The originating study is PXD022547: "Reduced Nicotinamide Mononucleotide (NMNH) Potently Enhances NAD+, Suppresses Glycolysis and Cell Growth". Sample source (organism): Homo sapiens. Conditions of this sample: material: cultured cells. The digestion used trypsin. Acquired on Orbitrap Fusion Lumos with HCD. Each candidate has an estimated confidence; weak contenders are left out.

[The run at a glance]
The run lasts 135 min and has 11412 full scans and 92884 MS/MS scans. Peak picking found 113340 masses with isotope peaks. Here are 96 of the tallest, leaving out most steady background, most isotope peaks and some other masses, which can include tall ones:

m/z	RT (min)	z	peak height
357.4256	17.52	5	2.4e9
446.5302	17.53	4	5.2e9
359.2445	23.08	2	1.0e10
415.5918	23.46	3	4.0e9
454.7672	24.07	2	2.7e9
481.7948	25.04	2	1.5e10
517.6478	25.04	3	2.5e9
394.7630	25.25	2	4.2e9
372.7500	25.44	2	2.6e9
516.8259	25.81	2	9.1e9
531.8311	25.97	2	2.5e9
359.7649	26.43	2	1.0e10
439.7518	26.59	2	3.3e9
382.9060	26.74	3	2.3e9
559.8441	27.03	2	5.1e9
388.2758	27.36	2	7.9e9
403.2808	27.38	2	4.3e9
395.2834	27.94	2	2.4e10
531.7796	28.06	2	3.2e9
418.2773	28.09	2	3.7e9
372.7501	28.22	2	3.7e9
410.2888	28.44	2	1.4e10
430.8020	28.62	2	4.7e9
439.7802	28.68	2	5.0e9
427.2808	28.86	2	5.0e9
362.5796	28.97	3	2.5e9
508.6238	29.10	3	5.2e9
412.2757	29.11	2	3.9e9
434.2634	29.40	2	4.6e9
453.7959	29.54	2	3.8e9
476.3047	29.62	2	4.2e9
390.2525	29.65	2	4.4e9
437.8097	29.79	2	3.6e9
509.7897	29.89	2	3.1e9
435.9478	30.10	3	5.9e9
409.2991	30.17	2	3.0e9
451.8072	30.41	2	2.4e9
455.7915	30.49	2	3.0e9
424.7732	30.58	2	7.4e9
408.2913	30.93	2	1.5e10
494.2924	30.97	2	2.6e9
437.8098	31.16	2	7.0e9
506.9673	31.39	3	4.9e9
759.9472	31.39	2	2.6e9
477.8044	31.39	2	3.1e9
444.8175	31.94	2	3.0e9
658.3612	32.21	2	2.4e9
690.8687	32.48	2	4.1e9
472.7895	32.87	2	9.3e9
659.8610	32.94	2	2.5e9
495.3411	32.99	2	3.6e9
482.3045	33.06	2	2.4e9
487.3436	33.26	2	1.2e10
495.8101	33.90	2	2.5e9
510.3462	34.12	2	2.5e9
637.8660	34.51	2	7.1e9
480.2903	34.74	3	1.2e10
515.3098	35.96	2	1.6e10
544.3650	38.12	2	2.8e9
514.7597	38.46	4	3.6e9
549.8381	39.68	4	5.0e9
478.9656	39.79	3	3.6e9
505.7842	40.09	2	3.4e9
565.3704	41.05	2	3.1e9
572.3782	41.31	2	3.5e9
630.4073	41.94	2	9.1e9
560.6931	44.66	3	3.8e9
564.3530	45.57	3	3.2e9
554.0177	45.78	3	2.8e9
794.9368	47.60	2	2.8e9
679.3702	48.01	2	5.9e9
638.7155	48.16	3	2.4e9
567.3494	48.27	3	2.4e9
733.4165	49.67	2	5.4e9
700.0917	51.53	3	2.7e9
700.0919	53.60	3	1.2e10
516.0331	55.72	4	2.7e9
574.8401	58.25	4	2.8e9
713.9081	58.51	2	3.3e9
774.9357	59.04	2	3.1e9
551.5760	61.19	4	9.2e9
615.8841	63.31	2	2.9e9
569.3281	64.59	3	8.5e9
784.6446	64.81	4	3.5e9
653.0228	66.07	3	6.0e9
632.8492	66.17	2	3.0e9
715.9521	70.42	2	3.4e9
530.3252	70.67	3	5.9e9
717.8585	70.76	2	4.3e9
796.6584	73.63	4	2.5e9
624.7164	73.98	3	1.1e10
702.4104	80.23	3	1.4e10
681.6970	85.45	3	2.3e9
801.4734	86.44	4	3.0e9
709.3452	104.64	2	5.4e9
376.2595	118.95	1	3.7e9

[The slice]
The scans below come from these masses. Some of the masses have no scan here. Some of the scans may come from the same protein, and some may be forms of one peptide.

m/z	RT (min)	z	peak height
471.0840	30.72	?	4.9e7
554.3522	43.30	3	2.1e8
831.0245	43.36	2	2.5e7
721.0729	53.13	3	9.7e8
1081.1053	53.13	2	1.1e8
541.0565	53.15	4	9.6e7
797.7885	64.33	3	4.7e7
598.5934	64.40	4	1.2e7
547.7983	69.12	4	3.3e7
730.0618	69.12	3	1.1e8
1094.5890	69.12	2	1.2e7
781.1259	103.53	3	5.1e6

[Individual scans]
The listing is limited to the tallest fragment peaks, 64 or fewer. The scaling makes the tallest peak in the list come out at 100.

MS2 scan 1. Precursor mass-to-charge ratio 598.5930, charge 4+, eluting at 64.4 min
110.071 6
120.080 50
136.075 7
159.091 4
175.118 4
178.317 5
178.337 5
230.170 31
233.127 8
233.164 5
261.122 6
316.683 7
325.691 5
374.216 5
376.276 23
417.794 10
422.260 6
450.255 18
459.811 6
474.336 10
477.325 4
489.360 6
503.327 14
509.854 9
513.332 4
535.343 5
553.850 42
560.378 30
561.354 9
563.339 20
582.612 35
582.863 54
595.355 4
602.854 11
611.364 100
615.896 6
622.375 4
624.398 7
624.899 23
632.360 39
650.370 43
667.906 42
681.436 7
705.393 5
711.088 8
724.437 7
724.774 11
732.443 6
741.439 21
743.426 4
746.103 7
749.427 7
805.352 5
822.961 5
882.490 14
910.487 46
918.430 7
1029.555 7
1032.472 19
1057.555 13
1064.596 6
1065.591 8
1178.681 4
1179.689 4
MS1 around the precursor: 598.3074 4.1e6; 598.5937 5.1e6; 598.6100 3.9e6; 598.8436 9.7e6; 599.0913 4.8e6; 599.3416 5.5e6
Call: [TMT6plex]-GYISPYFIN[Deamidated]TSK[TMT6plex]GQK[TMT6plex]
Est. probability: 0.99
Source protein: 60 kDa heat shock protein, mitochondrial (HSPD1, P10809)
Marked peaks: 120.080 is immonium F; 136.075 is immonium Y; 230.170 is whole tag; 233.127 is internal PY-28; 261.122 is internal PY; 376.276 is y1; 422.260 is a2; 450.255 is b2; 459.811 is y4^2+; 503.327 is y5^2+; 535.343 is a3; 553.850 is y6^2+; 561.354 is y3; 563.339 is b3; 602.854 is y7-17^2+; 611.364 is y7^2+; 622.375 is a4; 632.360 is b4-18; 650.370 is b4; 667.906 is y8^2+; 741.439 is y9^2+; 882.490 is a6; 910.487 is b6; 1029.555 is a7; 1057.555 is b7

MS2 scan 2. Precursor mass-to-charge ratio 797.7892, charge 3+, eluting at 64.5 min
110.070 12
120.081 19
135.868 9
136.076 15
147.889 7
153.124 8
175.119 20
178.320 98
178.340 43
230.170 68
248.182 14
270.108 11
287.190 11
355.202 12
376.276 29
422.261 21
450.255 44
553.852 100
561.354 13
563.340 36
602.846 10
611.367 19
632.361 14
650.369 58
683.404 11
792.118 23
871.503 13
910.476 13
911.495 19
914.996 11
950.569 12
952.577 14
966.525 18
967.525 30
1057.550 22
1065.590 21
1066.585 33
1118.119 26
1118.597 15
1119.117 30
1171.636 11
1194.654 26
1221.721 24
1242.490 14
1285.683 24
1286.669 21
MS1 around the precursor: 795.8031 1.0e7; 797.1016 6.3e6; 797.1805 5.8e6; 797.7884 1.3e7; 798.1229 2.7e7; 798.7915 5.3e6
Same neutral mass as scan 1, at another charge and at about the same time. Shared peaks include that scan's b3, b4, b6, b7, y1, y3, y6^2+ and y7^2+.
Call: [TMT6plex]-GYISPYFIN[Deamidated]TSK[TMT6plex]GQK[TMT6plex]
Est. probability: 0.99
Source protein: 60 kDa heat shock protein, mitochondrial (HSPD1, P10809)
Marked peaks: 120.081 is immonium F; 136.076 is immonium Y; 230.170 is whole tag; 287.190 is b1; 376.276 is y1; 422.261 is a2; 450.255 is b2; 553.852 is y6^2+; 561.354 is y3; 563.340 is b3; 602.846 is y7-17^2+; 611.367 is y7^2+; 632.361 is b4-18; 650.369 is b4; 792.118 is precursor-17^3+; 871.503 is y11^2+; 910.476 is b6; 914.996 is y12^2+; 1057.550 is b7; 1221.721 is y7; 1285.683 is b9

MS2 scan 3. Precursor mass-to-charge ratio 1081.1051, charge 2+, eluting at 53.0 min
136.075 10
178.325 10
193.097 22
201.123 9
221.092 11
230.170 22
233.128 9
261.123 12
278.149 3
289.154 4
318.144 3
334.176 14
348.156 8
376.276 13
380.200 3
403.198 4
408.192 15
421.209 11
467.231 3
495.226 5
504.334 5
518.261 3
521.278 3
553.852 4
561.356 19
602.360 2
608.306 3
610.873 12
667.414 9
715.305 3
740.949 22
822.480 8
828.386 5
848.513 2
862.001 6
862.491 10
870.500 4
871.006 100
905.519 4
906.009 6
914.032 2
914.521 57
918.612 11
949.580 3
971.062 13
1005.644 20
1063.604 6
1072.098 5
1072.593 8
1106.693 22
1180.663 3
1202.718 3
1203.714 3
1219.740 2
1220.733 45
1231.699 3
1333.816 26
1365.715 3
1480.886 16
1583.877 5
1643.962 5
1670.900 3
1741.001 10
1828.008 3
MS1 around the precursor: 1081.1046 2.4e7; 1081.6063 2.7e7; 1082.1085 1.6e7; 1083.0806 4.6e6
Call: GYISPYFINTSK[TMT6plex]GQK[TMT6plex]
Est. probability: 0.99
Source protein: 60 kDa heat shock protein, mitochondrial (HSPD1, P10809)
Marked peaks: 136.075 is immonium Y; 193.097 is a2; 201.123 is internal IS; 221.092 is b2; 230.170 is whole tag; 233.128 is internal PY-28; 261.123 is internal PY; 334.176 is b3; 348.156 is internal SPY; 376.276 is y1; 403.198 is b4-18; 408.192 is internal PYF; 421.209 is b4; 495.226 is internal SPYF; 504.334 is y2; 518.261 is b5; 521.278 is internal PYFI; 561.356 is y3; 602.360 is y7-17^2+; 610.873 is y7^2+; 667.414 is y8^2+; 740.949 is y9^2+; 822.480 is y10^2+; 828.386 is b7; 862.001 is y11-18^2+; 862.491 is y11-17^2+; 871.006 is y11^2+; 905.519 is y12-18^2+; 906.009 is y12-17^2+; 914.521 is y12^2+; 918.612 is y4; 971.062 is y13^2+; 1005.644 is y5; 1072.098 is precursor-18^2+; 1072.593 is precursor-17^2+; 1106.693 is y6; 1202.718 is y7-18; 1203.714 is y7-17; 1220.733 is y7; 1333.816 is y8; 1480.886 is y9; 1643.962 is y10; 1741.001 is y11

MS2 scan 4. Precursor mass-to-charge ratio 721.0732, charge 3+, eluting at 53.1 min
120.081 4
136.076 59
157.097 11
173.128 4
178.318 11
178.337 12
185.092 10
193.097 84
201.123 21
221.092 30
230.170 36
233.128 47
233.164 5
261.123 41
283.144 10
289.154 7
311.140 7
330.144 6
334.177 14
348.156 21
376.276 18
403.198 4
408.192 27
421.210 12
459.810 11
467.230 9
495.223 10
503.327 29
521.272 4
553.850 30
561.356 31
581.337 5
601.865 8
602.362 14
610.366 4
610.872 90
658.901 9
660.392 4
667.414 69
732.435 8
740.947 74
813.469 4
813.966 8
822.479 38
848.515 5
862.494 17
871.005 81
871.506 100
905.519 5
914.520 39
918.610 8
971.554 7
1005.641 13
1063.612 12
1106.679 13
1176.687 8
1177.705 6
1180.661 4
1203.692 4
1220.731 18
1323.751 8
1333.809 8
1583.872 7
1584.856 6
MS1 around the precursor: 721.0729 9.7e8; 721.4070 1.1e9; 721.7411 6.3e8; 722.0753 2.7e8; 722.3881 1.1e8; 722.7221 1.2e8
Same neutral mass as scan 3, in a different charge state and at about the same time. The peaks in common include scan 3's y7, y7^2+, y8, y8^2+, y9^2+, y10^2+, y11^2+ and y12^2+.
Call: GYISPYFINTSK[TMT6plex]GQK[TMT6plex]
Est. probability: 0.99
Source protein: 60 kDa heat shock protein, mitochondrial (HSPD1, P10809)
Marked peaks: 120.081 is immonium F; 136.076 is immonium Y; 157.097 is internal SP-28; 173.128 is internal IS-28; 185.092 is internal SP; 193.097 is a2; 201.123 is internal IS; 221.092 is b2; 230.170 is whole tag; 233.128 is internal PY-28; 261.123 is internal PY; 283.144 is internal YF-28; 311.140 is internal YF; 330.144 is internal SPY-18; 334.177 is b3; 348.156 is internal SPY; 376.276 is y1; 403.198 is b4-18; 408.192 is internal PYF; 421.210 is b4; 459.810 is y4^2+; 495.223 is internal SPYF; 503.327 is y5^2+; 521.272 is internal PYFI; 553.850 is y6^2+; 561.356 is y3; 601.865 is y7-18^2+; 602.362 is y7-17^2+; 610.872 is y7^2+; 658.901 is y8-17^2+; 660.392 is internal NTSK[TMT6plex]; 667.414 is y8^2+; 732.435 is y9-17^2+; 740.947 is y9^2+; 813.469 is y10-18^2+; 813.966 is y10-17^2+; 822.479 is y10^2+; 862.494 is y11-17^2+; 871.005 is y11^2+; 871.506 is y11^2+ 13C; 905.519 is y12-18^2+; 914.520 is y12^2+; 918.610 is y4; 1005.641 is y5; 1220.731 is y7; 1333.809 is y8

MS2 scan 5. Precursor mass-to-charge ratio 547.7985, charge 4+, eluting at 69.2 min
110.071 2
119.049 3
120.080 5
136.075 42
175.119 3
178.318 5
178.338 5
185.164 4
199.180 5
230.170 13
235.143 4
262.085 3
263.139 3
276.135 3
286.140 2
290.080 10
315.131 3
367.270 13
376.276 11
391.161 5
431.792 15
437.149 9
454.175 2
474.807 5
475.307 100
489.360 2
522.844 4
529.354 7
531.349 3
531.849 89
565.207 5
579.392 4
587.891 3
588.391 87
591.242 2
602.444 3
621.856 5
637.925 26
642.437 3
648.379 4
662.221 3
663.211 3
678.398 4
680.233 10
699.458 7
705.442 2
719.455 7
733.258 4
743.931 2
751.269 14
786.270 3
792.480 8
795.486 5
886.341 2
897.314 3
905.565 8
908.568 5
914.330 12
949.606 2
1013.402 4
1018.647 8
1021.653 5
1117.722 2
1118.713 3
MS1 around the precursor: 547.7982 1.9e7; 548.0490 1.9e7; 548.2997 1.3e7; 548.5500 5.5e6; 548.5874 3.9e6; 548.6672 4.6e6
Call: C[Carbamidomethyl]EFQDAYVLLSEK[TMT6plex]K[TMT6plex]
Est. probability: 0.99
Source protein: 60 kDa heat shock protein, mitochondrial (HSPD1, P10809)
Marked peaks: 120.080 is immonium F; 136.075 is immonium Y; 230.170 is whole tag; 235.143 is internal YV-28; 262.085 is a2; 263.139 is internal YV; 276.135 is internal FQ; 290.080 is b2; 315.131 is internal QDA; 367.270 is y2^2+; 376.276 is y1; 391.161 is internal FQD; 431.792 is y3^2+; 437.149 is b3; 475.307 is y4^2+; 522.844 is y5-18^2+; 531.849 is y5^2+; 565.207 is b4; 579.392 is y6-18^2+; 588.391 is y6^2+; 637.925 is y7^2+; 662.221 is b5-18; 663.211 is b5-17; 680.233 is b5; 719.455 is y8^2+; 733.258 is b6-18; 751.269 is b6; 886.341 is a7; 897.314 is b7-17; 914.330 is b7; 949.606 is y4; 1013.402 is b8

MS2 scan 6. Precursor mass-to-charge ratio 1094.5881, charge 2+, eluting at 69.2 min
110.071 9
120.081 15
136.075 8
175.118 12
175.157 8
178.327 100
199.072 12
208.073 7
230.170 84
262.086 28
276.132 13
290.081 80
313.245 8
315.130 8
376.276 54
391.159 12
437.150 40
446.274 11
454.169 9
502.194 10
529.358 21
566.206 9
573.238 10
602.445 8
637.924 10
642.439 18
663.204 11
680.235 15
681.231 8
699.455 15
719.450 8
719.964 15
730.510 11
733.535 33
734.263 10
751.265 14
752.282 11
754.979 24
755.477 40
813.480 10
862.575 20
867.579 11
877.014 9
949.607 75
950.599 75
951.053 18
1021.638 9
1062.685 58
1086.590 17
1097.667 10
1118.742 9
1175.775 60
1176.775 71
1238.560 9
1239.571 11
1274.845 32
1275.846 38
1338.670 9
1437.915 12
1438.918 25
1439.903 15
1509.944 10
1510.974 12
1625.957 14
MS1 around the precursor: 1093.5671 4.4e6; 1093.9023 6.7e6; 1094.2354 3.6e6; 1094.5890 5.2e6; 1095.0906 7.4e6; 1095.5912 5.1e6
Same neutral mass as scan 5, in a different charge state and at about the same time. Shared peaks include scan 5's b2, b3, b5, b6, y1, y4, y7^2+ and y8^2+.
Call: C[Carbamidomethyl]EFQDAYVLLSEK[TMT6plex]K[TMT6plex]
Est. probability: 0.99
Source protein: 60 kDa heat shock protein, mitochondrial (HSPD1, P10809)
Marked peaks: 120.081 is immonium F; 136.075 is immonium Y; 230.170 is whole tag; 262.086 is a2; 276.132 is internal FQ; 290.081 is b2; 315.130 is internal QDA; 376.276 is y1; 391.159 is internal FQD; 437.150 is b3; 637.924 is y7^2+; 663.204 is b5-17; 680.235 is b5; 719.450 is y8^2+; 733.535 is y2; 751.265 is b6; 754.979 is y9^2+; 755.477 is y9^2+ 13C; 862.575 is y3; 949.607 is y4; 1062.685 is y5; 1175.775 is y6; 1176.775 is y6 13C; 1239.571 is b10; 1274.845 is y7; 1275.846 is y7 13C; 1437.915 is y8

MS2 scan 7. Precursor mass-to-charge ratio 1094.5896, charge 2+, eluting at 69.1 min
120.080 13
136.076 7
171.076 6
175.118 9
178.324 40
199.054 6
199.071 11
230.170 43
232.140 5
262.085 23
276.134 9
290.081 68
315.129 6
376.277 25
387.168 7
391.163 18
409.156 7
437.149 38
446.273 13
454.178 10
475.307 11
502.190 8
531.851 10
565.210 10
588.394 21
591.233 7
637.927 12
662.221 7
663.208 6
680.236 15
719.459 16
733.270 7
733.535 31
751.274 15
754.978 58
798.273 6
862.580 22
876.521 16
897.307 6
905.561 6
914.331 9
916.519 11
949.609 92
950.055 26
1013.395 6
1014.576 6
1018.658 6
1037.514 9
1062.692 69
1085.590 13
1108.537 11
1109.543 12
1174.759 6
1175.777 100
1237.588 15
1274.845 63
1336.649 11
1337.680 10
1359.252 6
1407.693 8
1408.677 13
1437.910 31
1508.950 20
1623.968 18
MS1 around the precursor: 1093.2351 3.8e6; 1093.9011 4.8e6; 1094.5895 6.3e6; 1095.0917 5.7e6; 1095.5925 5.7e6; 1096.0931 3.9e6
The same neutral mass as scan 5, in a different charge state and at about the same time. The peaks in common include scan 5's b4, b5, b6, b7, y1, y4, y7^2+ and y8^2+.
Call: C[Carbamidomethyl]EFQDAYVLLSEK[TMT6plex]K[TMT6plex]
Est. probability: 0.99
Source protein: 60 kDa heat shock protein, mitochondrial (HSPD1, P10809)
Marked peaks: 120.080 is immonium F; 136.076 is immonium Y; 230.170 is whole tag; 262.085 is a2; 276.134 is internal FQ; 290.081 is b2; 315.129 is internal QDA; 376.277 is y1; 391.163 is internal FQD; 409.156 is a3; 437.149 is b3; 565.210 is b4; 637.927 is y7^2+; 662.221 is b5-18; 663.208 is b5-17; 680.236 is b5; 719.459 is y8^2+; 733.535 is y2; 751.274 is b6; 754.978 is y9^2+; 862.580 is y3; 876.521 is y11^2+; 897.307 is b7-17; 914.331 is b7; 949.609 is y4; 950.055 is y12^2+; 1014.576 is y13^2+; 1062.692 is y5; 1085.590 is precursor-18^2+; 1175.777 is y6; 1274.845 is y7; 1437.910 is y8; 1508.950 is y9; 1623.968 is y10

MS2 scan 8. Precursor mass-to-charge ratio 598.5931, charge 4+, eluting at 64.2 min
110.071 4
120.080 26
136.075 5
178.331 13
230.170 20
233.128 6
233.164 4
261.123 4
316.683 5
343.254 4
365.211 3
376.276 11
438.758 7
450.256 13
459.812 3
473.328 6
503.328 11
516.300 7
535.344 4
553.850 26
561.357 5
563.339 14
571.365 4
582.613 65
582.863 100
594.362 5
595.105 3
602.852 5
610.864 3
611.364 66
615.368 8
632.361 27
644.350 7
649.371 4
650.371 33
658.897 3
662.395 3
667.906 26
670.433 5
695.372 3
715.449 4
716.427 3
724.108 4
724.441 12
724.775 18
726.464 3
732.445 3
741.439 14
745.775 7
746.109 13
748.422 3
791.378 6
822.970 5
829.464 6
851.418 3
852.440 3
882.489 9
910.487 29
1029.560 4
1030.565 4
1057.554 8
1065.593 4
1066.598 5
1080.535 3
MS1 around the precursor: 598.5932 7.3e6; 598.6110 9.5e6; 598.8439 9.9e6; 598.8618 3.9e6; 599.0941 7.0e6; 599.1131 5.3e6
Same precursor as scan 1 and at about the same time. The peaks in common include that scan's y1, y3, y4^2+, y5^2+, y6^2+, y7^2+, y8^2+ and y9^2+.
Call: [TMT6plex]-GYISPYFIN[Deamidated]TSK[TMT6plex]GQK[TMT6plex]
Est. probability: 0.99
Source protein: 60 kDa heat shock protein, mitochondrial (HSPD1, P10809)
Marked peaks: 120.080 is immonium F; 136.075 is immonium Y; 230.170 is whole tag; 233.128 is internal PY-28; 261.123 is internal PY; 376.276 is y1; 450.256 is b2; 459.812 is y4^2+; 503.328 is y5^2+; 535.344 is a3; 553.850 is y6^2+; 561.357 is y3; 563.339 is b3; 602.852 is y7-17^2+; 611.364 is y7^2+; 632.361 is b4-18; 650.371 is b4; 658.897 is y8-18^2+; 667.906 is y8^2+; 741.439 is y9^2+; 822.970 is y10^2+; 882.489 is a6; 910.487 is b6; 1029.560 is a7; 1030.565 is a7 13C; 1057.554 is b7

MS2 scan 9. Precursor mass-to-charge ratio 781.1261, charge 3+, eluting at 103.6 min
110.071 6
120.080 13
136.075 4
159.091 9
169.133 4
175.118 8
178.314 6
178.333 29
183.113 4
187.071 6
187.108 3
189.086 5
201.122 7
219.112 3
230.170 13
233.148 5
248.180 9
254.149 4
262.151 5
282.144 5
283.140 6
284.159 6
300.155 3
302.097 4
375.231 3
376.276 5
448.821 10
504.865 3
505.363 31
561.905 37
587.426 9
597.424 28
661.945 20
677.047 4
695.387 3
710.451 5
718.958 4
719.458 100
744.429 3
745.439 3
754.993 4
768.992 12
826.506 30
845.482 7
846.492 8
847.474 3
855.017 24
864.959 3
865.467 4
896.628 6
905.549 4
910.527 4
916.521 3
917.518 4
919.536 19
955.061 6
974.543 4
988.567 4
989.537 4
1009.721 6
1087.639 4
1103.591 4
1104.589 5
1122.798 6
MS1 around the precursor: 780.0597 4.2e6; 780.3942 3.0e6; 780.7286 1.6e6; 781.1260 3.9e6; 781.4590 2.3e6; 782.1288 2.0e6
Call: [TMT6plex]-K[TMT6plex]PLVIIAEDVDGEALSTL
Est. probability: 0.99
Source protein: 60 kDa heat shock protein, mitochondrial (HSPD1, P10809)
Marked peaks: 183.113 is internal LS-18; 187.071 is internal GE; 189.086 is internal ST; 201.122 is internal LS; 230.170 is whole tag; 233.148 is y2; 302.097 is internal DGE; 448.821 is b4^2+; 505.363 is b5^2+; 561.905 is b6^2+; 587.426 is b1; 597.424 is b7^2+; 661.945 is b8^2+; 710.451 is b9-18^2+; 719.458 is b9^2+; 768.992 is b10^2+; 826.506 is b11^2+; 855.017 is b12^2+; 896.628 is b4; 910.527 is b13-18^2+; 919.536 is b13^2+; 955.061 is b14^2+; 1009.721 is b5; 1122.798 is b6

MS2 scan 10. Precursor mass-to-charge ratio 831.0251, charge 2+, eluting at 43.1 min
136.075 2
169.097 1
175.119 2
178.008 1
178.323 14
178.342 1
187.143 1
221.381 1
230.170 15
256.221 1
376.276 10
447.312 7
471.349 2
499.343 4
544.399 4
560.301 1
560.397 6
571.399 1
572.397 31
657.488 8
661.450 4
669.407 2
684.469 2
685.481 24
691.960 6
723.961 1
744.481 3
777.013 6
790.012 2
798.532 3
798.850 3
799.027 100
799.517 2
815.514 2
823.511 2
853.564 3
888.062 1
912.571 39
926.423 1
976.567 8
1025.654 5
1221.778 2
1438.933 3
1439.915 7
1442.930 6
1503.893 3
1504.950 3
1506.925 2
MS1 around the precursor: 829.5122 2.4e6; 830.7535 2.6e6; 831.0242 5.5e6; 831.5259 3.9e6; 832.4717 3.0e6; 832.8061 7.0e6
Call: TLK[TMT6plex]IPAM[Oxidation]TIAK[TMT6plex]
Est. probability: 0.98
Source protein: 60 kDa heat shock protein, mitochondrial (HSPD1, P10809)
Marked peaks: 187.143 is a2; 230.170 is whole tag; 376.276 is y1; 447.312 is y2; 544.399 is a3; 560.397 is y3; 572.397 is b3; 657.488 is a4; 661.450 is y4; 685.481 is b4; 691.960 is y9-64^2+; 723.961 is y9^2+; 744.481 is y5-64; 799.027 is precursor-64^2+; 815.514 is y6-64; 853.564 is b6; 912.571 is y7-64; 976.567 is y7; 1025.654 is y8-64; 1221.778 is b10-64

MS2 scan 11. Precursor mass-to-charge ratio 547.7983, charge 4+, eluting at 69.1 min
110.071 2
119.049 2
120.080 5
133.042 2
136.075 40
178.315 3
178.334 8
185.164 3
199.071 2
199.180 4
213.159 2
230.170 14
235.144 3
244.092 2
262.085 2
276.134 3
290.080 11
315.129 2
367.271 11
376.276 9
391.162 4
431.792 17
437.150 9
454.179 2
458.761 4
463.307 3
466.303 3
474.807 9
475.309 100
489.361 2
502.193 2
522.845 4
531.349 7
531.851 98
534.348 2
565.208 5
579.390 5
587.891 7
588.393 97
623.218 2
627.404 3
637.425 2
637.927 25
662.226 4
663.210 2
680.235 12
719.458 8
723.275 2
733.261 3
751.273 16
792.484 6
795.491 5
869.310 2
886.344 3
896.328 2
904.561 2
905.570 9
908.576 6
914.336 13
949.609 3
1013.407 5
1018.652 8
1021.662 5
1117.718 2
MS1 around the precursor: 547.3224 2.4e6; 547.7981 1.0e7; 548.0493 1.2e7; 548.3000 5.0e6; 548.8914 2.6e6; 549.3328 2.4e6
The same neutral mass as scan 7, in a different charge state and at about the same time. Shared peaks include scan 7's b4, b5, b6, b7, y1, y4, y7^2+ and y8^2+.
Call: C[Carbamidomethyl]EFQDAYVLLSEK[TMT6plex]K[TMT6plex]
Est. probability: 0.99
Source protein: 60 kDa heat shock protein, mitochondrial (HSPD1, P10809)
Marked peaks: 120.080 is immonium F; 133.042 is a1; 136.075 is immonium Y; 185.164 is internal VL-28; 213.159 is internal VL; 230.170 is whole tag; 244.092 is internal QD; 262.085 is a2; 276.134 is internal FQ; 290.080 is b2; 315.129 is internal QDA; 367.271 is y2^2+; 376.276 is y1; 391.162 is internal FQD; 431.792 is y3^2+; 437.150 is b3; 466.303 is y4-18^2+; 475.309 is y4^2+; 522.845 is y5-18^2+; 531.851 is y5^2+; 565.208 is b4; 579.390 is y6-18^2+; 588.393 is y6^2+; 637.927 is y7^2+; 662.226 is b5-18; 663.210 is b5-17; 680.235 is b5; 719.458 is y8^2+; 723.275 is a6; 733.261 is b6-18; 751.273 is b6; 886.344 is a7; 896.328 is b7-18; 914.336 is b7; 949.609 is y4; 1013.407 is b8

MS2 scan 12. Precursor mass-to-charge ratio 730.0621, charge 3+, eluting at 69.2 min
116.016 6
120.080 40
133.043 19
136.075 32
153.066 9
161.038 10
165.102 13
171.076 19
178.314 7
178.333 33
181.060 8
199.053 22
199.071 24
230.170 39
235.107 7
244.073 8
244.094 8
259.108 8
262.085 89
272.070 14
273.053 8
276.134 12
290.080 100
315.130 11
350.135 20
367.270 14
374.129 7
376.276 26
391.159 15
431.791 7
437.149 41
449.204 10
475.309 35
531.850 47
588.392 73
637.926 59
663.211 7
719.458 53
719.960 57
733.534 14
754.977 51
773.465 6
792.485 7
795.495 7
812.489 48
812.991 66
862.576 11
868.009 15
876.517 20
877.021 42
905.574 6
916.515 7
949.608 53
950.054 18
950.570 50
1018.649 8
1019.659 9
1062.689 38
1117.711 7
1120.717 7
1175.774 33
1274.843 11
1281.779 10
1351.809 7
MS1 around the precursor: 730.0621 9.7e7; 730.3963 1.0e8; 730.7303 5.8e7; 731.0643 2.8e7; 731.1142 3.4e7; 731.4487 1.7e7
The same neutral mass as scan 7, at another charge and at about the same time. The peaks in common include that scan's y5, y6, y7, y7^2+, y8^2+, y9^2+, y11^2+ and y12^2+.
Call: C[Carbamidomethyl]EFQDAYVLLSEK[TMT6plex]K[TMT6plex]
Est. probability: 0.99
Source protein: 60 kDa heat shock protein, mitochondrial (HSPD1, P10809)
Marked peaks: 120.080 is immonium F; 133.043 is a1; 136.075 is immonium Y; 230.170 is whole tag; 235.107 is internal AY; 244.094 is internal QD; 262.085 is a2; 272.070 is b2-18; 276.134 is internal FQ; 290.080 is b2; 315.130 is internal QDA; 350.135 is internal DAY; 367.270 is y2^2+; 376.276 is y1; 391.159 is internal FQD; 431.791 is y3^2+; 437.149 is b3; 449.204 is internal DAYV; 475.309 is y4^2+; 531.850 is y5^2+; 588.392 is y6^2+; 637.926 is y7^2+; 663.211 is b5-17; 719.458 is y8^2+; 719.960 is y8^2+ 13C; 733.534 is y2; 754.977 is y9^2+; 812.489 is y10^2+; 812.991 is y10^2+ 13C; 862.576 is y3; 868.009 is y11-17^2+; 876.517 is y11^2+; 949.608 is y4; 950.054 is y12^2+; 1062.689 is y5; 1175.774 is y6; 1274.843 is y7

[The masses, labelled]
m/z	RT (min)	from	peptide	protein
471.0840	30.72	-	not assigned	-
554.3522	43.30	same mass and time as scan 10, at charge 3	TLK[TMT6plex]IPAM[Oxidation]TIAK[TMT6plex]	HSPD1
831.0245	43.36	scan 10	TLK[TMT6plex]IPAM[Oxidation]TIAK[TMT6plex]	HSPD1
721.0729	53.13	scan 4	GYISPYFINTSK[TMT6plex]GQK[TMT6plex]	HSPD1
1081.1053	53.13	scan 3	GYISPYFINTSK[TMT6plex]GQK[TMT6plex]	HSPD1
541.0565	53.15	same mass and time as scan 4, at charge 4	GYISPYFINTSK[TMT6plex]GQK[TMT6plex]	HSPD1
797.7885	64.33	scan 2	[TMT6plex]-GYISPYFIN[Deamidated]TSK[TMT6plex]GQK[TMT6plex]	HSPD1
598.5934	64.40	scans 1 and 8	[TMT6plex]-GYISPYFIN[Deamidated]TSK[TMT6plex]GQK[TMT6plex]	HSPD1
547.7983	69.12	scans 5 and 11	C[Carbamidomethyl]EFQDAYVLLSEK[TMT6plex]K[TMT6plex]	HSPD1
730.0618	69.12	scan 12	C[Carbamidomethyl]EFQDAYVLLSEK[TMT6plex]K[TMT6plex]	HSPD1
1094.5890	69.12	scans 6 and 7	C[Carbamidomethyl]EFQDAYVLLSEK[TMT6plex]K[TMT6plex]	HSPD1
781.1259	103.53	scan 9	[TMT6plex]-K[TMT6plex]PLVIIAEDVDGEALSTL	HSPD1

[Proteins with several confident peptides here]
- Scans 1, 2, 3, 4, 5, 6, 7, 8, 9, 10, 11 and 12: 4 peptides of 60 kDa heat shock protein, mitochondrial (HSPD1, P10809). These scans cover residues 222-250, 269-286 and 471-481 of its 573 residues.